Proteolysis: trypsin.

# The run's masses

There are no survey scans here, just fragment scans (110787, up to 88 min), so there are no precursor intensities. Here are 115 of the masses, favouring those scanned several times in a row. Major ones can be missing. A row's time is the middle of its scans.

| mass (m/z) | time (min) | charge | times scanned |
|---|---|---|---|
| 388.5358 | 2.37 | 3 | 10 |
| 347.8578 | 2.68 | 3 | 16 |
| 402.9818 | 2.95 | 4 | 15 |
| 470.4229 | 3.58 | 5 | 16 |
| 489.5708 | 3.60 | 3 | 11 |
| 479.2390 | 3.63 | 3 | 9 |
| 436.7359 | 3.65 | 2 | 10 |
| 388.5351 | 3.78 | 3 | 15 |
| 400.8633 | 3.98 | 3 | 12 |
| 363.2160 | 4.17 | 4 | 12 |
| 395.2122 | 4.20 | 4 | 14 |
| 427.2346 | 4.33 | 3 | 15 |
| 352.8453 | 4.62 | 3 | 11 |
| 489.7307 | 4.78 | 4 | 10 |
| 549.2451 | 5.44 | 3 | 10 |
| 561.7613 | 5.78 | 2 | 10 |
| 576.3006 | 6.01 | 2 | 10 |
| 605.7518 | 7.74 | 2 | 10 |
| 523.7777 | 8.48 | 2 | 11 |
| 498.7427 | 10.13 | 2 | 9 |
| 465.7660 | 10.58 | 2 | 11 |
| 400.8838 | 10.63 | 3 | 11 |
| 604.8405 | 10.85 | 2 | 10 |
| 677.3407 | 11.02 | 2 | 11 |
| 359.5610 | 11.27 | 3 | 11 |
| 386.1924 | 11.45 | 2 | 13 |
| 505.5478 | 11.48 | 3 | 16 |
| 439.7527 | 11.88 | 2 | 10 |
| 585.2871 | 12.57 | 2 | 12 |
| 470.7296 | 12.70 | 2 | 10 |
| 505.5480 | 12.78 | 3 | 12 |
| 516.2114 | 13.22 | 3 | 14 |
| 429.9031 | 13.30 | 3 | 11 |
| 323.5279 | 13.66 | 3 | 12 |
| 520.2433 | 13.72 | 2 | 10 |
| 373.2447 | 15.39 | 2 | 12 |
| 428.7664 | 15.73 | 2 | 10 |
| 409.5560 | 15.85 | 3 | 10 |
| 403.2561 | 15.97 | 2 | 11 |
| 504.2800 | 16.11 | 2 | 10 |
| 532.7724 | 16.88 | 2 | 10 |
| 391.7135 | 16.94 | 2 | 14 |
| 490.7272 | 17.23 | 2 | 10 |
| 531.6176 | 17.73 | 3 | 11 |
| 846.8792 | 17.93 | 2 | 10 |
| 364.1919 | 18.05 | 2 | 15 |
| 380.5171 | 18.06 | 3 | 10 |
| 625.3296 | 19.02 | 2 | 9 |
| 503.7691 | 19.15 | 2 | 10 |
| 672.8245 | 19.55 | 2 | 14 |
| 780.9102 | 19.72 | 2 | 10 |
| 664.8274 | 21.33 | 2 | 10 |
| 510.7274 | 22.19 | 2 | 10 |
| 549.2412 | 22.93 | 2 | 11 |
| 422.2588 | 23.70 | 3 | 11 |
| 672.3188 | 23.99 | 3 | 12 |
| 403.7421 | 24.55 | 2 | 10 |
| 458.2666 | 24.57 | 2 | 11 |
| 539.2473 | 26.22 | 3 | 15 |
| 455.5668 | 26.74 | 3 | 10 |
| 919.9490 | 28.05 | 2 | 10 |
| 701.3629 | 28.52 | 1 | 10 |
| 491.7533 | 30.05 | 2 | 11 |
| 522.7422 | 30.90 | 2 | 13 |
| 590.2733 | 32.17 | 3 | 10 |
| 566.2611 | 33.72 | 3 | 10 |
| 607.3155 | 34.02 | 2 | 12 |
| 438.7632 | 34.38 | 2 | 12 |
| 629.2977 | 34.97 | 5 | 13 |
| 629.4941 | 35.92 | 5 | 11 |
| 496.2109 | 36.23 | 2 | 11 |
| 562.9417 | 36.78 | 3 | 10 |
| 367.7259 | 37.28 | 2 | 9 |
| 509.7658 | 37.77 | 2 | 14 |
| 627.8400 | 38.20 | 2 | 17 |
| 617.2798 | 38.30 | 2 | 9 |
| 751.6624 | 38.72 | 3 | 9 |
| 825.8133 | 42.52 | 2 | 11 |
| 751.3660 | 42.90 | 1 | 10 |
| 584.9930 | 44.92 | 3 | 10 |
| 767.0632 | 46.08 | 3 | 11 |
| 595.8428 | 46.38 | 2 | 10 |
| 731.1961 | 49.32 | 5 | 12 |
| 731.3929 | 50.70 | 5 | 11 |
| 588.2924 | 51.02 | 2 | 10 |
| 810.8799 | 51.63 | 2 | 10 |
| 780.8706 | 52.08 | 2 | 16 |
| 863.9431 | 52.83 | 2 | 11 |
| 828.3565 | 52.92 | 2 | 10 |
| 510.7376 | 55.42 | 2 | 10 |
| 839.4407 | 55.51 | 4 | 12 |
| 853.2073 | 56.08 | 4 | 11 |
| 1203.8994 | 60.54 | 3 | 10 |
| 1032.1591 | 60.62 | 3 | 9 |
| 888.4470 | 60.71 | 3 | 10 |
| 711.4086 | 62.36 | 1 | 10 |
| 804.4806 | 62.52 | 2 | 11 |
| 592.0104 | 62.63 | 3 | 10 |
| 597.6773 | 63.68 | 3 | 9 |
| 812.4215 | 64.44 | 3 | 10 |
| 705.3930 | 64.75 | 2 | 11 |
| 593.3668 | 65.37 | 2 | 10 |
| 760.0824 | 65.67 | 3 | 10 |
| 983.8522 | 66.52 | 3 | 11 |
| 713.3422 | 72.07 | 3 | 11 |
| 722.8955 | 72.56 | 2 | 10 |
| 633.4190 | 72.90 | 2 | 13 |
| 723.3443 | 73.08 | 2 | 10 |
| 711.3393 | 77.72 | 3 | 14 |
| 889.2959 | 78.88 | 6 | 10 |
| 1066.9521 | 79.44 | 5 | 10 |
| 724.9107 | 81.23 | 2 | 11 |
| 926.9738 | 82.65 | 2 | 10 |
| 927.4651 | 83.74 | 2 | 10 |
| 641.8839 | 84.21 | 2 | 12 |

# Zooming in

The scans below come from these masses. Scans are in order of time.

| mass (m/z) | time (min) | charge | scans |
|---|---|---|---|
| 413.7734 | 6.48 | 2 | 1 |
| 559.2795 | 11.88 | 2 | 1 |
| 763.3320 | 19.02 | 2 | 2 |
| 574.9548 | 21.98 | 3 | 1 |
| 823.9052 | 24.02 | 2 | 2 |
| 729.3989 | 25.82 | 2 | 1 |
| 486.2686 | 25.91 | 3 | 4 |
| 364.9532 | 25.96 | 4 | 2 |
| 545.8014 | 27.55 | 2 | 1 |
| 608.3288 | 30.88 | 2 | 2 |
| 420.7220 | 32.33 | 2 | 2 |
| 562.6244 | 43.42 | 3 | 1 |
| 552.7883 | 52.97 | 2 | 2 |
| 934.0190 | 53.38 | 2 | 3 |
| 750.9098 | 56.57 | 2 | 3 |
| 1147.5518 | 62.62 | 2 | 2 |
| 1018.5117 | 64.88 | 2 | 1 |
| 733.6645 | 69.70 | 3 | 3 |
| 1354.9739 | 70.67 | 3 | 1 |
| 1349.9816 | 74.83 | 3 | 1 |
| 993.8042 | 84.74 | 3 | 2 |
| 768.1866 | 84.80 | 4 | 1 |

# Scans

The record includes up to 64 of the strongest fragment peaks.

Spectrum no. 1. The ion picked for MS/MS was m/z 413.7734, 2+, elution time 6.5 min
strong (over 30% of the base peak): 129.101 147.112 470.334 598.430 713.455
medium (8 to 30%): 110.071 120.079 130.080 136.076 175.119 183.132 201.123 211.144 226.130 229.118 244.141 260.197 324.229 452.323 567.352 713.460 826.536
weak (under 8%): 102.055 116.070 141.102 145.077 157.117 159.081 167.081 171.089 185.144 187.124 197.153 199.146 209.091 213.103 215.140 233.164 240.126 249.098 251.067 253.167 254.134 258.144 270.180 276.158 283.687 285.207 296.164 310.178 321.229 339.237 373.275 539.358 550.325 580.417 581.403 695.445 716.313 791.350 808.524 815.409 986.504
Fragment matches: 147.112 y1 +K, 260.197 y2 +L, 373.275 y3 +L, 470.334 y4 +P, 598.430 y5 +K, 713.455 y6 +D, 229.118 b2 +ID, 567.352 b5 +KPL, 129.101 y1-H2O, 452.323 y4-H2O, 581.403 y5-NH3, 695.445 y6-H2O, 550.325 b5-NH3, 201.123 a2, 539.358 a5, 826.536 prec, 211.144 int PL, 324.229 int PLL, 339.237 int KPL
Proposed peptides:
1. IDKPLLK (confident, 99%)

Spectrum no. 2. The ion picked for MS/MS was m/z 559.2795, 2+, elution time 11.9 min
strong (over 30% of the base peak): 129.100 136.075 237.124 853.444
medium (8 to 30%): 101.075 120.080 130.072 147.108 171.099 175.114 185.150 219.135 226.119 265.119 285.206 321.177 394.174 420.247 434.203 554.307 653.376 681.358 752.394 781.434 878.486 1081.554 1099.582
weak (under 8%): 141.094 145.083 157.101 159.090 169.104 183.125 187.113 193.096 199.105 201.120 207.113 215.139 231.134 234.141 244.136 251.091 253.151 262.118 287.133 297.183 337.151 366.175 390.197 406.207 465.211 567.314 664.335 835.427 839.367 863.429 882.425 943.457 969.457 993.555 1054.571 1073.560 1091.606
Fragment matches: 321.177 y3 +SSK, 420.247 y4 +V, 567.314 y5 +F, 681.358 y6 +N, 752.394 y7 +A, 853.444 y8 +T, 265.119 b2 +TY, 664.335 y6-NH3, 835.427 y8-H2O, 237.124 a2, 262.118 int NF, 287.133 int TAN, 434.203 int TANF, 120.080 imm. F, 136.075 imm. Y
Proposed peptides:
1. TYTANFVSSK (confident, 99%)

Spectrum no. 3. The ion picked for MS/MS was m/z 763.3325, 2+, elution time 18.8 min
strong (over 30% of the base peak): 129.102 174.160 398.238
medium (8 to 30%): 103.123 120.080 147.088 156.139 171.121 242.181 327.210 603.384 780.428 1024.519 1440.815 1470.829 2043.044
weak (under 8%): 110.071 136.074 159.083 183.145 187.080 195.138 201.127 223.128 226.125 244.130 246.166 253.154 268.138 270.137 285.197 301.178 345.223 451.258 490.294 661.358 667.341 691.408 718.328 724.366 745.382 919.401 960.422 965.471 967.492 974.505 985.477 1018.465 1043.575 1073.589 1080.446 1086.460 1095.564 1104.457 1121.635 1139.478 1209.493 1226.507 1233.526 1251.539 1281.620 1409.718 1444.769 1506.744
Fragment matches: 919.401 y8, 1139.478 y10 +GY, 1226.507 y11 +S, 960.422 b9, 1104.457 b11 +GS, 1251.539 b12 +F, 1209.493 y11-NH3, 1086.460 b11-H2O, 1233.526 b12-H2O, 110.071 imm. H, 120.080 imm. F, 136.074 imm. Y
Proposed peptides:
1. ADLSGYTHDGSFQQ (leaning, 80%)

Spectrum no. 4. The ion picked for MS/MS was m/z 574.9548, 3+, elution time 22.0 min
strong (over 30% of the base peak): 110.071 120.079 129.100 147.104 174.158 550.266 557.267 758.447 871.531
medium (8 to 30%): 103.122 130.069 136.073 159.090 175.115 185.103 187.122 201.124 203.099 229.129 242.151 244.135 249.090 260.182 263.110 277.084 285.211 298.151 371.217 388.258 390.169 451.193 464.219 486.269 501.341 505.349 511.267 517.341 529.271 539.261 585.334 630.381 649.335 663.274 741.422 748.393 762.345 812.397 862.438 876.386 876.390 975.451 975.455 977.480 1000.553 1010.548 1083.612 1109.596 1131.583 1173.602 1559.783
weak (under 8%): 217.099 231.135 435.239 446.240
Fragment matches: 435.239 y3 +LM[+15.9949]R, 649.335 y5 +VD, 748.393 y6 +V, 862.438 y7 +N, 812.397 y14^2, 550.266 b5, 762.345 b7 +PD, 975.451 b9 +VN, 1173.602 b11 +VV, 486.269 y4-CH4SO, 585.334 y5-CH4SO, 1109.596 y10-CH4SO, 1559.783 y14-CH4SO, 110.071 imm. H
Proposed peptides:
1. VPESHPDVNVVDLM[+15.9949]R (confident, 99%)

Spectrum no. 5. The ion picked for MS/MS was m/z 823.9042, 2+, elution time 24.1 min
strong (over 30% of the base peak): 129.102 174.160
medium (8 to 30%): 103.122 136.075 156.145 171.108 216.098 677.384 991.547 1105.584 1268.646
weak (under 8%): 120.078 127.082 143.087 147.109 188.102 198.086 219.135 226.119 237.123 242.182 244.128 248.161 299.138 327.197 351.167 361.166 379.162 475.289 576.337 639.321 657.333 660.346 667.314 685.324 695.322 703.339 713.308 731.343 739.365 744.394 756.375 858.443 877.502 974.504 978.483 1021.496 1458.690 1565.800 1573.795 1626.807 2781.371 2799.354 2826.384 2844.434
Fragment matches: 248.161 y2 +TK, 475.289 y4 +NL, 576.337 y5 +T, 677.384 y6 +T, 877.502 y8 +SI, 991.547 y9 +N, 1105.584 y10 +N, 1268.646 y11 +Y, 216.098 b2 +NT, 379.162 b3 +Y, 129.102 y1-H2O, 198.086 b2-H2O, 188.102 a2, 351.167 a3, 136.075 imm. Y
Proposed peptides:
1. NTYYNNSITTNLTK (confident, 99%)

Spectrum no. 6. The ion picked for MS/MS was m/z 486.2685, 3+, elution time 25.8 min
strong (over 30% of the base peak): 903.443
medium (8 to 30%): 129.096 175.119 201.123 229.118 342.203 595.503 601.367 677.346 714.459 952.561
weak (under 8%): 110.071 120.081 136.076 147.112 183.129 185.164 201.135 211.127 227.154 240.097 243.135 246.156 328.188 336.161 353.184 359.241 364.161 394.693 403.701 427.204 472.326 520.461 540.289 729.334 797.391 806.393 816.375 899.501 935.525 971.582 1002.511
Fragment matches: 175.119 y1 +R, 427.204 y3 +HD, 540.289 y4 +I, 677.346 y5 +H, 806.393 y6 +E, 403.701 y6^2, 903.443 y7 +P, 1002.511 y8 +V, 342.203 b3 +ILD, 394.693 y6-H2O^2, 899.501 b8-H2O, 201.123 int LD-CO, 229.118 int LD, 328.188 int DLV, 364.161 int PEH, 729.334 int PEHIHD, 110.071 imm. H
Proposed peptides:
1. ILDLVPEHIHDR (confident, 98%)

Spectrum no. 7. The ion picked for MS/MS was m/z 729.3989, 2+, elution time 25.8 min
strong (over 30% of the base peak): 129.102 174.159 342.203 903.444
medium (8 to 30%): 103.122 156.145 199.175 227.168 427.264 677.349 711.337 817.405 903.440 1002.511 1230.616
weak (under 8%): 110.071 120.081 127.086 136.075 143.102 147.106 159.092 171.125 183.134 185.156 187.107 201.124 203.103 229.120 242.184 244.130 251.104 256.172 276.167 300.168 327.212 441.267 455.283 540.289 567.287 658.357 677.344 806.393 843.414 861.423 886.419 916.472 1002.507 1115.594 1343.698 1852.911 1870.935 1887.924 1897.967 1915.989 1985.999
Fragment matches: 540.289 y4, 677.349 y5 +H, 806.393 y6 +E, 903.444 y7 +P, 1002.511 y8 +V, 1115.594 y9 +L, 1230.616 y10 +D, 1343.698 y11 +L, 342.203 b3 +ILD, 455.283 b4 +L, 886.419 y7-NH3, 110.071 imm. H
Proposed peptides:
1. ILDLVPEHIHDR selected as M+1 (confident, 99%)

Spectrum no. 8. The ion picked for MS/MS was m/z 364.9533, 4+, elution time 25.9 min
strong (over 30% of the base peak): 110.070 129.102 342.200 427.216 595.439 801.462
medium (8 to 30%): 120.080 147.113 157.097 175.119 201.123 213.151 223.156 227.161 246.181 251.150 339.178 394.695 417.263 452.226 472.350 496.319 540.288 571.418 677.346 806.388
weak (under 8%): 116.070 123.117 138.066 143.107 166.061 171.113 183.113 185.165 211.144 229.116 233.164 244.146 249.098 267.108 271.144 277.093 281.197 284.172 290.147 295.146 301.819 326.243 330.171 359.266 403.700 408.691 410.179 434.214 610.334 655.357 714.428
Same neutral mass as scan 6, in a different charge state and at about the same time. The peaks in common include that scan's b3, y1, y4, y5, y6 and y6^2.
Fragment matches: 175.119 y1 +R, 290.147 y2 +D, 540.288 y4 +IH, 677.346 y5 +H, 339.178 y5^2, 806.388 y6 +E, 403.700 y6^2, 452.226 y7^2 +P, 301.819 y7^3, 342.200 b3 +ILD, 410.179 y3-NH3, 330.171 y5-H2O^2, 394.695 y6-H2O^2, 110.070 imm. H
Proposed peptides:
1. ILDLVPEHIHDR (confident, 99%)

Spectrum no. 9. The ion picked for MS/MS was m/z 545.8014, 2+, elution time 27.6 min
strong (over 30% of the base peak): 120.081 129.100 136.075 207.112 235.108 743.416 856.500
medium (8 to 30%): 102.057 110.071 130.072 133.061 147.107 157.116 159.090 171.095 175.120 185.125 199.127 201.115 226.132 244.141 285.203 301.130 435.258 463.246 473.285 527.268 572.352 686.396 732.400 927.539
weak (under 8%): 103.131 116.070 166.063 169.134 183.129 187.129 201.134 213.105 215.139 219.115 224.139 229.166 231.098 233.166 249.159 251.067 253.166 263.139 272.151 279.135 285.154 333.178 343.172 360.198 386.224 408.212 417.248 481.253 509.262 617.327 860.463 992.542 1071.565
Fragment matches: 175.120 y1 +R, 360.198 y3 +NA, 473.285 y4 +I, 572.352 y5 +V, 686.396 y6 +N, 743.416 y7 +G, 856.500 y8 +I, 927.539 y9 +A, 235.108 b2 +YA, 343.172 y3-NH3, 207.112 a2, 285.154 int IGN, 136.075 imm. Y
Proposed peptides:
1. YAIGNVINAR (confident, 99%)

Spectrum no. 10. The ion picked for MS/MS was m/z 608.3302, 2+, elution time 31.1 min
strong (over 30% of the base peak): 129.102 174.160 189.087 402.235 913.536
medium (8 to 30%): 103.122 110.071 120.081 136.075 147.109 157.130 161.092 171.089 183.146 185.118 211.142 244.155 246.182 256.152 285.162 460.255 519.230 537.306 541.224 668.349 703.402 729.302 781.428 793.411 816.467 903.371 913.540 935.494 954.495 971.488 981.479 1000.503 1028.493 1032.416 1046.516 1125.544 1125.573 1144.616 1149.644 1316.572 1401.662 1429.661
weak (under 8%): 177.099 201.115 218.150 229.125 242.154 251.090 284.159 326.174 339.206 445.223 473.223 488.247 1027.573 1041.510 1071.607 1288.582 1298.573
Fragment matches: 246.182 y2 +VK, 703.402 y6, 816.467 y7 +L, 913.536 y8 +P, 1027.573 y9 +N, 189.087 b2 +TS, 129.102 y1-H2O, 161.092 a2
Proposed peptides:
1. TSNPLQTIDVK (confident, 99%)

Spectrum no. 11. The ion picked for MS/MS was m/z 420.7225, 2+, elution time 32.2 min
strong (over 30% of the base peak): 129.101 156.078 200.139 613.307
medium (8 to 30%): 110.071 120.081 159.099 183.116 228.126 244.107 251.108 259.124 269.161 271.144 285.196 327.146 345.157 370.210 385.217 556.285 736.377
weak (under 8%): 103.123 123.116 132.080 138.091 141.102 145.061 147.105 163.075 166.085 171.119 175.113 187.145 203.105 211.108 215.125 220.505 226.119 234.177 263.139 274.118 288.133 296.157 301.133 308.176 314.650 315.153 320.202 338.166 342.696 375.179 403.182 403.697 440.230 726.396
Fragment matches: 156.078 y1 +H, 269.161 y2 +I, 370.210 y3 +T, 556.285 y4 +W, 613.307 y5 +G, 726.396 y6 +L, 211.108 b2-NH3, 200.139 a2, 244.107 int GW, 288.133 int WT, 327.146 int GWT-H2O, 345.157 int GWT, 110.071 imm. H
Proposed peptides:
1. NLGWTIH (confident, 99%)

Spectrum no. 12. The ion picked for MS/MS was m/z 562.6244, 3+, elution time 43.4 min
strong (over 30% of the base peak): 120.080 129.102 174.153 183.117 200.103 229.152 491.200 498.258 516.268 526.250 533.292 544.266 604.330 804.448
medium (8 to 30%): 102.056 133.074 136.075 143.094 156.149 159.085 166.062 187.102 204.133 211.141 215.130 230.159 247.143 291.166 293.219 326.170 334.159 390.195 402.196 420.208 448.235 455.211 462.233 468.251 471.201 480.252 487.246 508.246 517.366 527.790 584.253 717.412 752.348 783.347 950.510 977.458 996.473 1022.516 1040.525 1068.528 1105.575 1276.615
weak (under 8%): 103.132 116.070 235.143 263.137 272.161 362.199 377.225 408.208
Fragment matches: 204.133 y2 +GK, 291.166 y3 +S, 420.208 y4 +E, 533.292 y5 +I, 604.330 y6 +A, 717.412 y7 +L, 804.448 y8 +S, 1276.615 y12, 200.103 b2 +AQ, 783.347 b7, 129.102 y1-H2O, 402.196 y4-H2O, 516.268 y5-NH3, 508.246 b5-NH3, 272.161 int SLA, 326.170 int PID, 455.211 int PIDE, 584.253 int PIDEE, 102.056 imm. E
Proposed peptides:
1. AQPIDEEVSLAIESGK (confident, 99%)

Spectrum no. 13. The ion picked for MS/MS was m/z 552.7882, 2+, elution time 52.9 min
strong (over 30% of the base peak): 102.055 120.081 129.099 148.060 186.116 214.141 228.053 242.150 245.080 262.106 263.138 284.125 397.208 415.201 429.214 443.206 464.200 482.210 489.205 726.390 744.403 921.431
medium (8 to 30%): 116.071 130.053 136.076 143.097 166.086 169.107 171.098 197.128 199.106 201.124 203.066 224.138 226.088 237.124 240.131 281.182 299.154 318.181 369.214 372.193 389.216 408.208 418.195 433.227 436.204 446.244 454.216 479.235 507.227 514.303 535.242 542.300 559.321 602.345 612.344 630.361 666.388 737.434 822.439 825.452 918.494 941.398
Fragment matches: 148.060 y1 +E, 262.106 y2 +N, 242.150 b2 +QL, 389.216 b3 +F, 446.244 b4 +G, 559.321 b5 +L, 630.361 b6 +A, 744.403 b7 +N, 245.080 y2-NH3, 224.138 b2-H2O, 372.193 b3-NH3, 429.214 b4-NH3, 542.300 b5-NH3, 612.344 b6-H2O, 726.390 b7-H2O, 825.452 b8-H2O, 318.181 int LFG, 102.055 imm. E, 120.081 imm. F
Proposed peptides:
1. QLFGLANVNE (confident, 99%)

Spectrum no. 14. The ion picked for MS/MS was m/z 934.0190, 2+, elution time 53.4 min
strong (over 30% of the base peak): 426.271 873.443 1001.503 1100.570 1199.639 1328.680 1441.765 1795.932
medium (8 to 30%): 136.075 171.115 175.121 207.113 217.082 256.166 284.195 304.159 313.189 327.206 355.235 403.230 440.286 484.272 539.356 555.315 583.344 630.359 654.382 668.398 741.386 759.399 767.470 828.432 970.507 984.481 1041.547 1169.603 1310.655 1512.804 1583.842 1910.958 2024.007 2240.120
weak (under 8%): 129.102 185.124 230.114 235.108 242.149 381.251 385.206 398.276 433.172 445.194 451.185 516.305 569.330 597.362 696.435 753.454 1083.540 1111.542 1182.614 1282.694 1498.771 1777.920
Fragment matches: 175.121 y1 +R, 304.159 y2 +E, 403.230 y3 +V, 630.359 y5 +NL, 759.399 y6 +E, 873.443 y7 +N, 1001.503 y8 +Q, 1100.570 y9 +V, 1199.639 y10 +V, 1328.680 y11 +E, 1441.765 y12 +L, 1512.804 y13 +A, 1583.842 y14 +A, 171.115 b2 +VA, 284.195 b3 +I, 355.235 b4 +A, 426.271 b5 +A, 539.356 b6 +L, 668.398 b7 +E, 767.470 b8 +V, 741.386 y6-H2O, 984.481 y8-NH3, 1083.540 y9-NH3, 1182.614 y10-NH3, 398.276 a5, 256.166 int AIA, 385.206 int AALE
Proposed peptides:
1. VAIAALEVVQNENLVER (confident, 99%)

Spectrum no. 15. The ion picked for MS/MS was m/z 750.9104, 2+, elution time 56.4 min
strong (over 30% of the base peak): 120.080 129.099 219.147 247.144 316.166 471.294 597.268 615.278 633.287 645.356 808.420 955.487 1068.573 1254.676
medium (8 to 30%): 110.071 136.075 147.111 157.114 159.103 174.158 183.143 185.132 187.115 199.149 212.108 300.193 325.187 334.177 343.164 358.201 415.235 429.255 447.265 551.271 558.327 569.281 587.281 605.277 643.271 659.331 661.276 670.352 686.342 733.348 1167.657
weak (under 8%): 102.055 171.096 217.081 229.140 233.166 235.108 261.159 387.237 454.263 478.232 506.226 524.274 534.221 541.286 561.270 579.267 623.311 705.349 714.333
Fragment matches: 147.111 y1 +K, 471.294 y4 +PNL, 558.327 y5 +S, 645.356 y6 +S, 808.420 y7 +Y, 955.487 y8 +F, 1068.573 y9 +L, 1254.676 y11 +SV, 247.144 b2 +VF, 334.177 b3 +S, 454.263 y4-NH3, 316.166 b3-H2O, 415.235 b4-H2O, 219.147 a2, 233.166 int LF-CO, 235.108 int FS, 261.159 int LF, 300.193 int SVL, 325.187 int PNL, 120.080 imm. F, 136.075 imm. Y
Proposed peptides:
1. VFSVLFYSSPNLK (confident, 99%)

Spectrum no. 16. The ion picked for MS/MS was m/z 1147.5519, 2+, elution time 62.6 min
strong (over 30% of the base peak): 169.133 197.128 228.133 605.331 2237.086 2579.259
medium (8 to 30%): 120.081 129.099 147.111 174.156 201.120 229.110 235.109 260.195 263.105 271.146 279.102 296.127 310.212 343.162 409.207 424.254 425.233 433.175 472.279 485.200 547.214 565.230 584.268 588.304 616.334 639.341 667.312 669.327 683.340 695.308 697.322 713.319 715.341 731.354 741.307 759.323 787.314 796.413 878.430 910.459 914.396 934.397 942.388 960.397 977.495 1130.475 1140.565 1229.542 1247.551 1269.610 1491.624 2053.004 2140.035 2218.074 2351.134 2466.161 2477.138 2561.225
Fragment matches: 296.127 y2 +NY, 409.207 y3 +L, 605.331 y5 +PV, 263.105 b2 +DF, 565.230 b5 +STN, 934.397 b9, 1247.551 b12 +DVV, 279.102 y2-NH3, 588.304 y5-NH3, 433.175 b4-H2O, 547.214 b5-H2O, 1130.475 b11-H2O, 1229.542 b12-H2O, 235.109 a2, 485.200 int PNSAD, 584.268 int PNSADV, 120.081 imm. F
Proposed peptides:
1. DFSTNPNSADVVLNSQPVLNY (fairly confident, 90%)

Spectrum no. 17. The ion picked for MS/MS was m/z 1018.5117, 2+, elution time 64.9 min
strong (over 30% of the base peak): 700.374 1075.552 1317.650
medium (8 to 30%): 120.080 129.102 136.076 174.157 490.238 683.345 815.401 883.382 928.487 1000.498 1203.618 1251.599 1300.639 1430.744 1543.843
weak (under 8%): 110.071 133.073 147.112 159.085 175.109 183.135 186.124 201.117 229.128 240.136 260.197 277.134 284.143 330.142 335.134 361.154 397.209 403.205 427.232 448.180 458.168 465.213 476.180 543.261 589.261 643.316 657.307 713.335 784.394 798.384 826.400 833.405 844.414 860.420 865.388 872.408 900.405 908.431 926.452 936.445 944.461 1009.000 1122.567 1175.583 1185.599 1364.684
Fragment matches: 403.205 y3 +NNR, 490.238 y4 +S, 700.374 y6 +PI, 815.401 y7 +D, 928.487 y8 +L, 1075.552 y9 +F, 1203.618 y10 +Q, 1317.650 y11 +N, 1430.744 y12 +L, 1543.843 y13 +L, 330.142 b4, 683.345 y6-NH3, 798.384 y7-NH3, 1185.599 y10-H2O, 1300.639 y11-NH3, 476.180 b5-NH3, 589.261 b6-NH3, 944.461 b9-NH3, 335.134 int NGY, 120.080 imm. F, 136.076 imm. Y
Proposed peptides:
1. SANGYLLNQFLDPISNNR (confident, 99%)

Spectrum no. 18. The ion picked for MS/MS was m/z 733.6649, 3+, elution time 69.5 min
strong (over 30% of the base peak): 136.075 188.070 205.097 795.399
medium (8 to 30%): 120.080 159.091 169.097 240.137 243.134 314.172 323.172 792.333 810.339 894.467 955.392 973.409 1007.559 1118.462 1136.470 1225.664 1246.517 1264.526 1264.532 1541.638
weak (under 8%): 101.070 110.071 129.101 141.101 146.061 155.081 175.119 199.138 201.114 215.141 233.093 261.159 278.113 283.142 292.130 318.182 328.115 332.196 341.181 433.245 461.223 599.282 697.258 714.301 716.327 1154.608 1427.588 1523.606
Fragment matches: 205.097 y1 +W, 318.182 y2 +I, 697.258 b5, 810.339 b6 +L, 973.409 b7 +Y, 1136.470 b8 +Y, 1264.526 b9 +Q, 1427.588 b10 +Y, 714.301 b10^2, 1541.638 b11 +N, 792.333 b6-H2O, 955.392 b7-H2O, 1118.462 b8-H2O, 1246.517 b9-H2O, 1523.606 b11-H2O, 141.101 int PA-CO, 169.097 int PA, 215.141 int TI, 278.113 int YN, 283.142 int NPA, 292.130 int YQ, 341.181 int PAAT, 101.070 imm. Q, 110.071 imm. H, 136.075 imm. Y, 159.091 imm. W
Proposed peptides:
1. EEDWHLYYQYNPAATIW (confident, 99%)

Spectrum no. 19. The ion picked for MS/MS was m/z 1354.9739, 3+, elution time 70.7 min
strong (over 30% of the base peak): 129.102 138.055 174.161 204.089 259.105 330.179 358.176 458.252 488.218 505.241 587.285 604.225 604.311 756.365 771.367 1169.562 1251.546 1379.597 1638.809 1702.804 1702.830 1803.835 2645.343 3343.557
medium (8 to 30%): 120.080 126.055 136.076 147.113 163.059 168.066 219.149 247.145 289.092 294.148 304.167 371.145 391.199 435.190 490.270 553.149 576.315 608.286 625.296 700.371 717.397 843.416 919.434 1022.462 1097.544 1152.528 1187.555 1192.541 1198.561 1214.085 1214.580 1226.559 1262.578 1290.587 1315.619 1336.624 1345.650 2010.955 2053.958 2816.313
Fragment matches: 147.113 y1 +K, 294.148 y2 +M[+15.9949], 608.286 y4 +WQ, 1022.462 y7 +NHY, 1251.546 y9 +ND, 1379.597 y10 +Q, 1702.804 y13 +PLL, 1803.835 y14 +T, 2053.958 y16 +SY, 2816.313 y23, 259.105 b3 +NSG, 358.176 b4 +V, 505.241 b5 +F, 604.311 b6 +V, 717.397 b7 +I, 129.102 y1-H2O, 1638.809 y13-CH4SO, 488.218 b5-NH3, 587.285 b6-NH3, 700.371 b7-NH3, 330.179 a4, 576.315 a6, 304.167 int GVF, 391.199 int NLY, 120.080 imm. F, 136.076 imm. Y
Proposed peptides:
1. NSGVFVIGDLQDNLYSGEVSYTPLLQNDNHYWQM[+15.9949]K selected as M+2 (fairly confident, 85%)

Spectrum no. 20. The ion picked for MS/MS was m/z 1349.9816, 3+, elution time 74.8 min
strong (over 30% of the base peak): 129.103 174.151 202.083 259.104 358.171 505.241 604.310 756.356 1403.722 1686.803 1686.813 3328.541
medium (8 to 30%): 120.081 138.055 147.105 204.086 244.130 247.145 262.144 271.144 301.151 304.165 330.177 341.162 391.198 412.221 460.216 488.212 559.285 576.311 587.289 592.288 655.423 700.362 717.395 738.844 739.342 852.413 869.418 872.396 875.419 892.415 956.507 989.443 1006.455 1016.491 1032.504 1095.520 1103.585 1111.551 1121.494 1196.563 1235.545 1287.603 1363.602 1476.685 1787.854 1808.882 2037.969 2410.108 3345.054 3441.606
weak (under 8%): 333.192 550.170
Fragment matches: 592.288 y4, 892.415 y6 +HY, 1006.455 y7 +N, 1121.494 y8 +D, 1235.545 y9 +N, 1363.602 y10 +Q, 1476.685 y11 +L, 738.844 y11^2, 1686.803 y13 +PL, 1787.854 y14 +T, 2037.969 y16 +SY, 2410.108 y20, 3328.541 y28, 3441.606 y29 +I, 202.083 b2 +NS, 259.104 b3 +G, 358.171 b4 +V, 505.241 b5 +F, 604.310 b6 +V, 717.395 b7 +I, 129.103 y1-H2O, 989.443 y7-NH3, 1196.563 y20-H2O^2, 488.212 b5-NH3, 587.289 b6-NH3, 700.362 b7-NH3, 330.177 a4, 576.311 a6, 244.130 int SGV, 247.145 int VF, 304.165 int GVF, 391.198 int NLY, 120.081 imm. F, 739.342 y11^2 13C
Proposed peptides:
1. NSGVFVIGDLQDNLYSGEVSYTPLLQNDNHYWQMK selected as M+3 (confident, 98%)

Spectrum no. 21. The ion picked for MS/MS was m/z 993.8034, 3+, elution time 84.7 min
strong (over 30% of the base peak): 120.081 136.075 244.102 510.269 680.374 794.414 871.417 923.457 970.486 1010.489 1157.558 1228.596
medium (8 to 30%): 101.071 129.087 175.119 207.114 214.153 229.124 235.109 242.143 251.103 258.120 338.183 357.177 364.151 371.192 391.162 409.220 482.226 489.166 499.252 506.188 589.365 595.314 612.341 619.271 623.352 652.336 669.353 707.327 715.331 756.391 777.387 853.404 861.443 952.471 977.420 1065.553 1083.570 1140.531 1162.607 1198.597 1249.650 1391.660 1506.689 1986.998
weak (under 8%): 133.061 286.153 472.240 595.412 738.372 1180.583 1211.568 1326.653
Fragment matches: 175.119 y1 +R, 338.183 y2 +Y, 409.220 y3 +A, 510.269 y4 +T, 623.352 y5 +L, 680.374 y6 +G, 794.414 y7 +N, 923.457 y8 +E, 1010.489 y9 +S, 1157.558 y10 +F, 1228.596 y11 +A, 1391.660 y12 +Y, 1506.689 y13 +D, 371.192 b3 +QLE, 499.252 b4 +Q, 612.341 b5 +L, 669.353 b6 +G, 756.391 b7 +S, 871.417 b8 +D, 970.486 b9 +V, 1083.570 b10 +L, 1198.597 b11 +D, 1326.653 b12 +Q, 777.387 y7-NH3, 1140.531 y10-NH3, 1211.568 y11-NH3, 482.226 b4-NH3, 595.314 b5-NH3, 652.336 b6-NH3, 738.372 b7-H2O, 853.404 b8-H2O, 952.471 b9-H2O, 1065.553 b10-H2O, 1180.583 b11-H2O, 101.071 a1, 214.153 a2, 207.114 int YA-CO, 235.109 int YA, 357.177 int LDQ, 364.151 int FSE, 391.162 int DQF, 506.188 int DQFD, 120.081 imm. F, 136.075 imm. Y
Proposed peptides:
1. QLEQLGSDVLDQFDYAFSENGLTAYR (confident, 99%)

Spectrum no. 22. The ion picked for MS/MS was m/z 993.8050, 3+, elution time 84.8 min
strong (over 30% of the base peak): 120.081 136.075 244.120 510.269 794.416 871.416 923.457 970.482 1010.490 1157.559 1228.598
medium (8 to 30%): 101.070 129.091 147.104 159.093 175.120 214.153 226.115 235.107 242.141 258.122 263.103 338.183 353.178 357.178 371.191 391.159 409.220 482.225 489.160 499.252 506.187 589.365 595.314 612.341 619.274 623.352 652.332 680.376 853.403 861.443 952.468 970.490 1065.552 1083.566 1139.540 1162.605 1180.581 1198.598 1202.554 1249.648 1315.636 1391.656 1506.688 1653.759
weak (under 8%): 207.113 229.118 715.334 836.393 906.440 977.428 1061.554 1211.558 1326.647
The same precursor as scan 21 and at about the same time. Shared peaks include scan 21's y6, y7, y8, y9, y10, y11, y12 and y13.
Fragment matches: 175.120 y1 +R, 338.183 y2 +Y, 409.220 y3 +A, 510.269 y4 +T, 623.352 y5 +L, 680.376 y6 +G, 794.416 y7 +N, 923.457 y8 +E, 1010.490 y9 +S, 1157.559 y10 +F, 1228.598 y11 +A, 1391.656 y12 +Y, 1506.688 y13 +D, 1653.759 y14 +F, 371.191 b3 +QLE, 499.252 b4 +Q, 612.341 b5 +L, 871.416 b8 +GSD, 970.482 b9 +V, 1083.566 b10 +L, 1198.598 b11 +D, 1326.647 b12 +Q, 906.440 y8-NH3, 1139.540 y10-H2O, 1211.558 y11-NH3, 353.178 b3-H2O, 482.225 b4-NH3, 595.314 b5-NH3, 652.332 b6-NH3, 853.403 b8-H2O, 952.468 b9-H2O, 1065.552 b10-H2O, 1180.581 b11-H2O, 101.070 a1, 214.153 a2, 207.113 int YA-CO, 229.118 int LD, 235.107 int YA, 263.103 int FD, 357.178 int LDQ, 391.159 int DQF, 506.187 int DQFD, 120.081 imm. F, 136.075 imm. Y
Proposed peptides:
1. QLEQLGSDVLDQFDYAFSENGLTAYR (confident, 99%)

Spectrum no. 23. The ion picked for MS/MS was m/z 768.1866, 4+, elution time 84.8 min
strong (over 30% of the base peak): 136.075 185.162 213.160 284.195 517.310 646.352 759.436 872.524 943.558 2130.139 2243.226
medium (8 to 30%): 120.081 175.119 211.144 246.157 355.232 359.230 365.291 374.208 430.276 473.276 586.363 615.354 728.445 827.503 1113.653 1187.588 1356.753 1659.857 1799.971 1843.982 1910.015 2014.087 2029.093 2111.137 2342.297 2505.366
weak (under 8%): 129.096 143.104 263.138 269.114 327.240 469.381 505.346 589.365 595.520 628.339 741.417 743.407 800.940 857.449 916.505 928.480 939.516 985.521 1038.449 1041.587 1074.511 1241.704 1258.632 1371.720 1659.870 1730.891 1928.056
Fragment matches: 175.119 y1 +R, 246.157 y2 +A, 430.276 y4 +AI, 517.310 y5 +S, 646.352 y6 +E, 759.436 y7 +L, 872.524 y8 +L, 943.558 y9 +A, 1113.653 y11 +GI, 1356.753 y13 +DQ, 1799.971 y17, 1928.056 y18 +Q, 2029.093 y19 +T, 2130.139 y20 +T, 2243.226 y21 +I, 2342.297 y22 +V, 2505.366 y23 +Y, 213.160 b2 +LV, 284.195 b3 +A, 355.232 b4 +A, 827.503 b8, 2014.087 b19, 628.339 y6-H2O, 741.417 y7-H2O, 1910.015 y18-H2O, 185.162 a2, 327.240 a4, 211.144 int PL, 263.138 int YV, 374.208 int PLY, 473.276 int PLYV, 586.363 int PLYVI, 136.075 imm. Y
Proposed peptides:
1. LVAAPLYVITTQSLDKDQGIALLESAIAR (confident, 99%)

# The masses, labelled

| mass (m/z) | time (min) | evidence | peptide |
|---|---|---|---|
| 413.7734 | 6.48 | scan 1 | IDKPLLK |
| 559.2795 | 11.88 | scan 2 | TYTANFVSSK |
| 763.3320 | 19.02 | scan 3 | ADLSGYTHDGSFQQ (uncertain) |
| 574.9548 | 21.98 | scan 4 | VPESHPDVNVVDLM[+15.9949]R |
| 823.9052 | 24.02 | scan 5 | NTYYNNSITTNLTK |
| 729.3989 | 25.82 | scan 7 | ILDLVPEHIHDR selected as M+1 |
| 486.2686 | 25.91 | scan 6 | ILDLVPEHIHDR |
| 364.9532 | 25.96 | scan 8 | ILDLVPEHIHDR |
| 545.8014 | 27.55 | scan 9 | YAIGNVINAR |
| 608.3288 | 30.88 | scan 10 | TSNPLQTIDVK |
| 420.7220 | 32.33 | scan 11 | NLGWTIH |
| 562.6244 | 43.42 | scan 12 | AQPIDEEVSLAIESGK |
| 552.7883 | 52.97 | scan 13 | QLFGLANVNE |
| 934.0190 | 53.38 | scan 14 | VAIAALEVVQNENLVER |
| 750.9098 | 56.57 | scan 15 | VFSVLFYSSPNLK |
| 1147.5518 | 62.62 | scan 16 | DFSTNPNSADVVLNSQPVLNY |
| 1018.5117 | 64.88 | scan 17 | SANGYLLNQFLDPISNNR |
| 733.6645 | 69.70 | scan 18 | EEDWHLYYQYNPAATIW |
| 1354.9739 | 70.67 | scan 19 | NSGVFVIGDLQDNLYSGEVSYTPLLQNDNHYWQM[+15.9949]K selected as M+2 |
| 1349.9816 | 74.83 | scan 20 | NSGVFVIGDLQDNLYSGEVSYTPLLQNDNHYWQMK selected as M+3 |
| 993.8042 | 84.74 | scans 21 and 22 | QLEQLGSDVLDQFDYAFSENGLTAYR |
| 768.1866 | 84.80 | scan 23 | LVAAPLYVITTQSLDKDQGIALLESAIAR |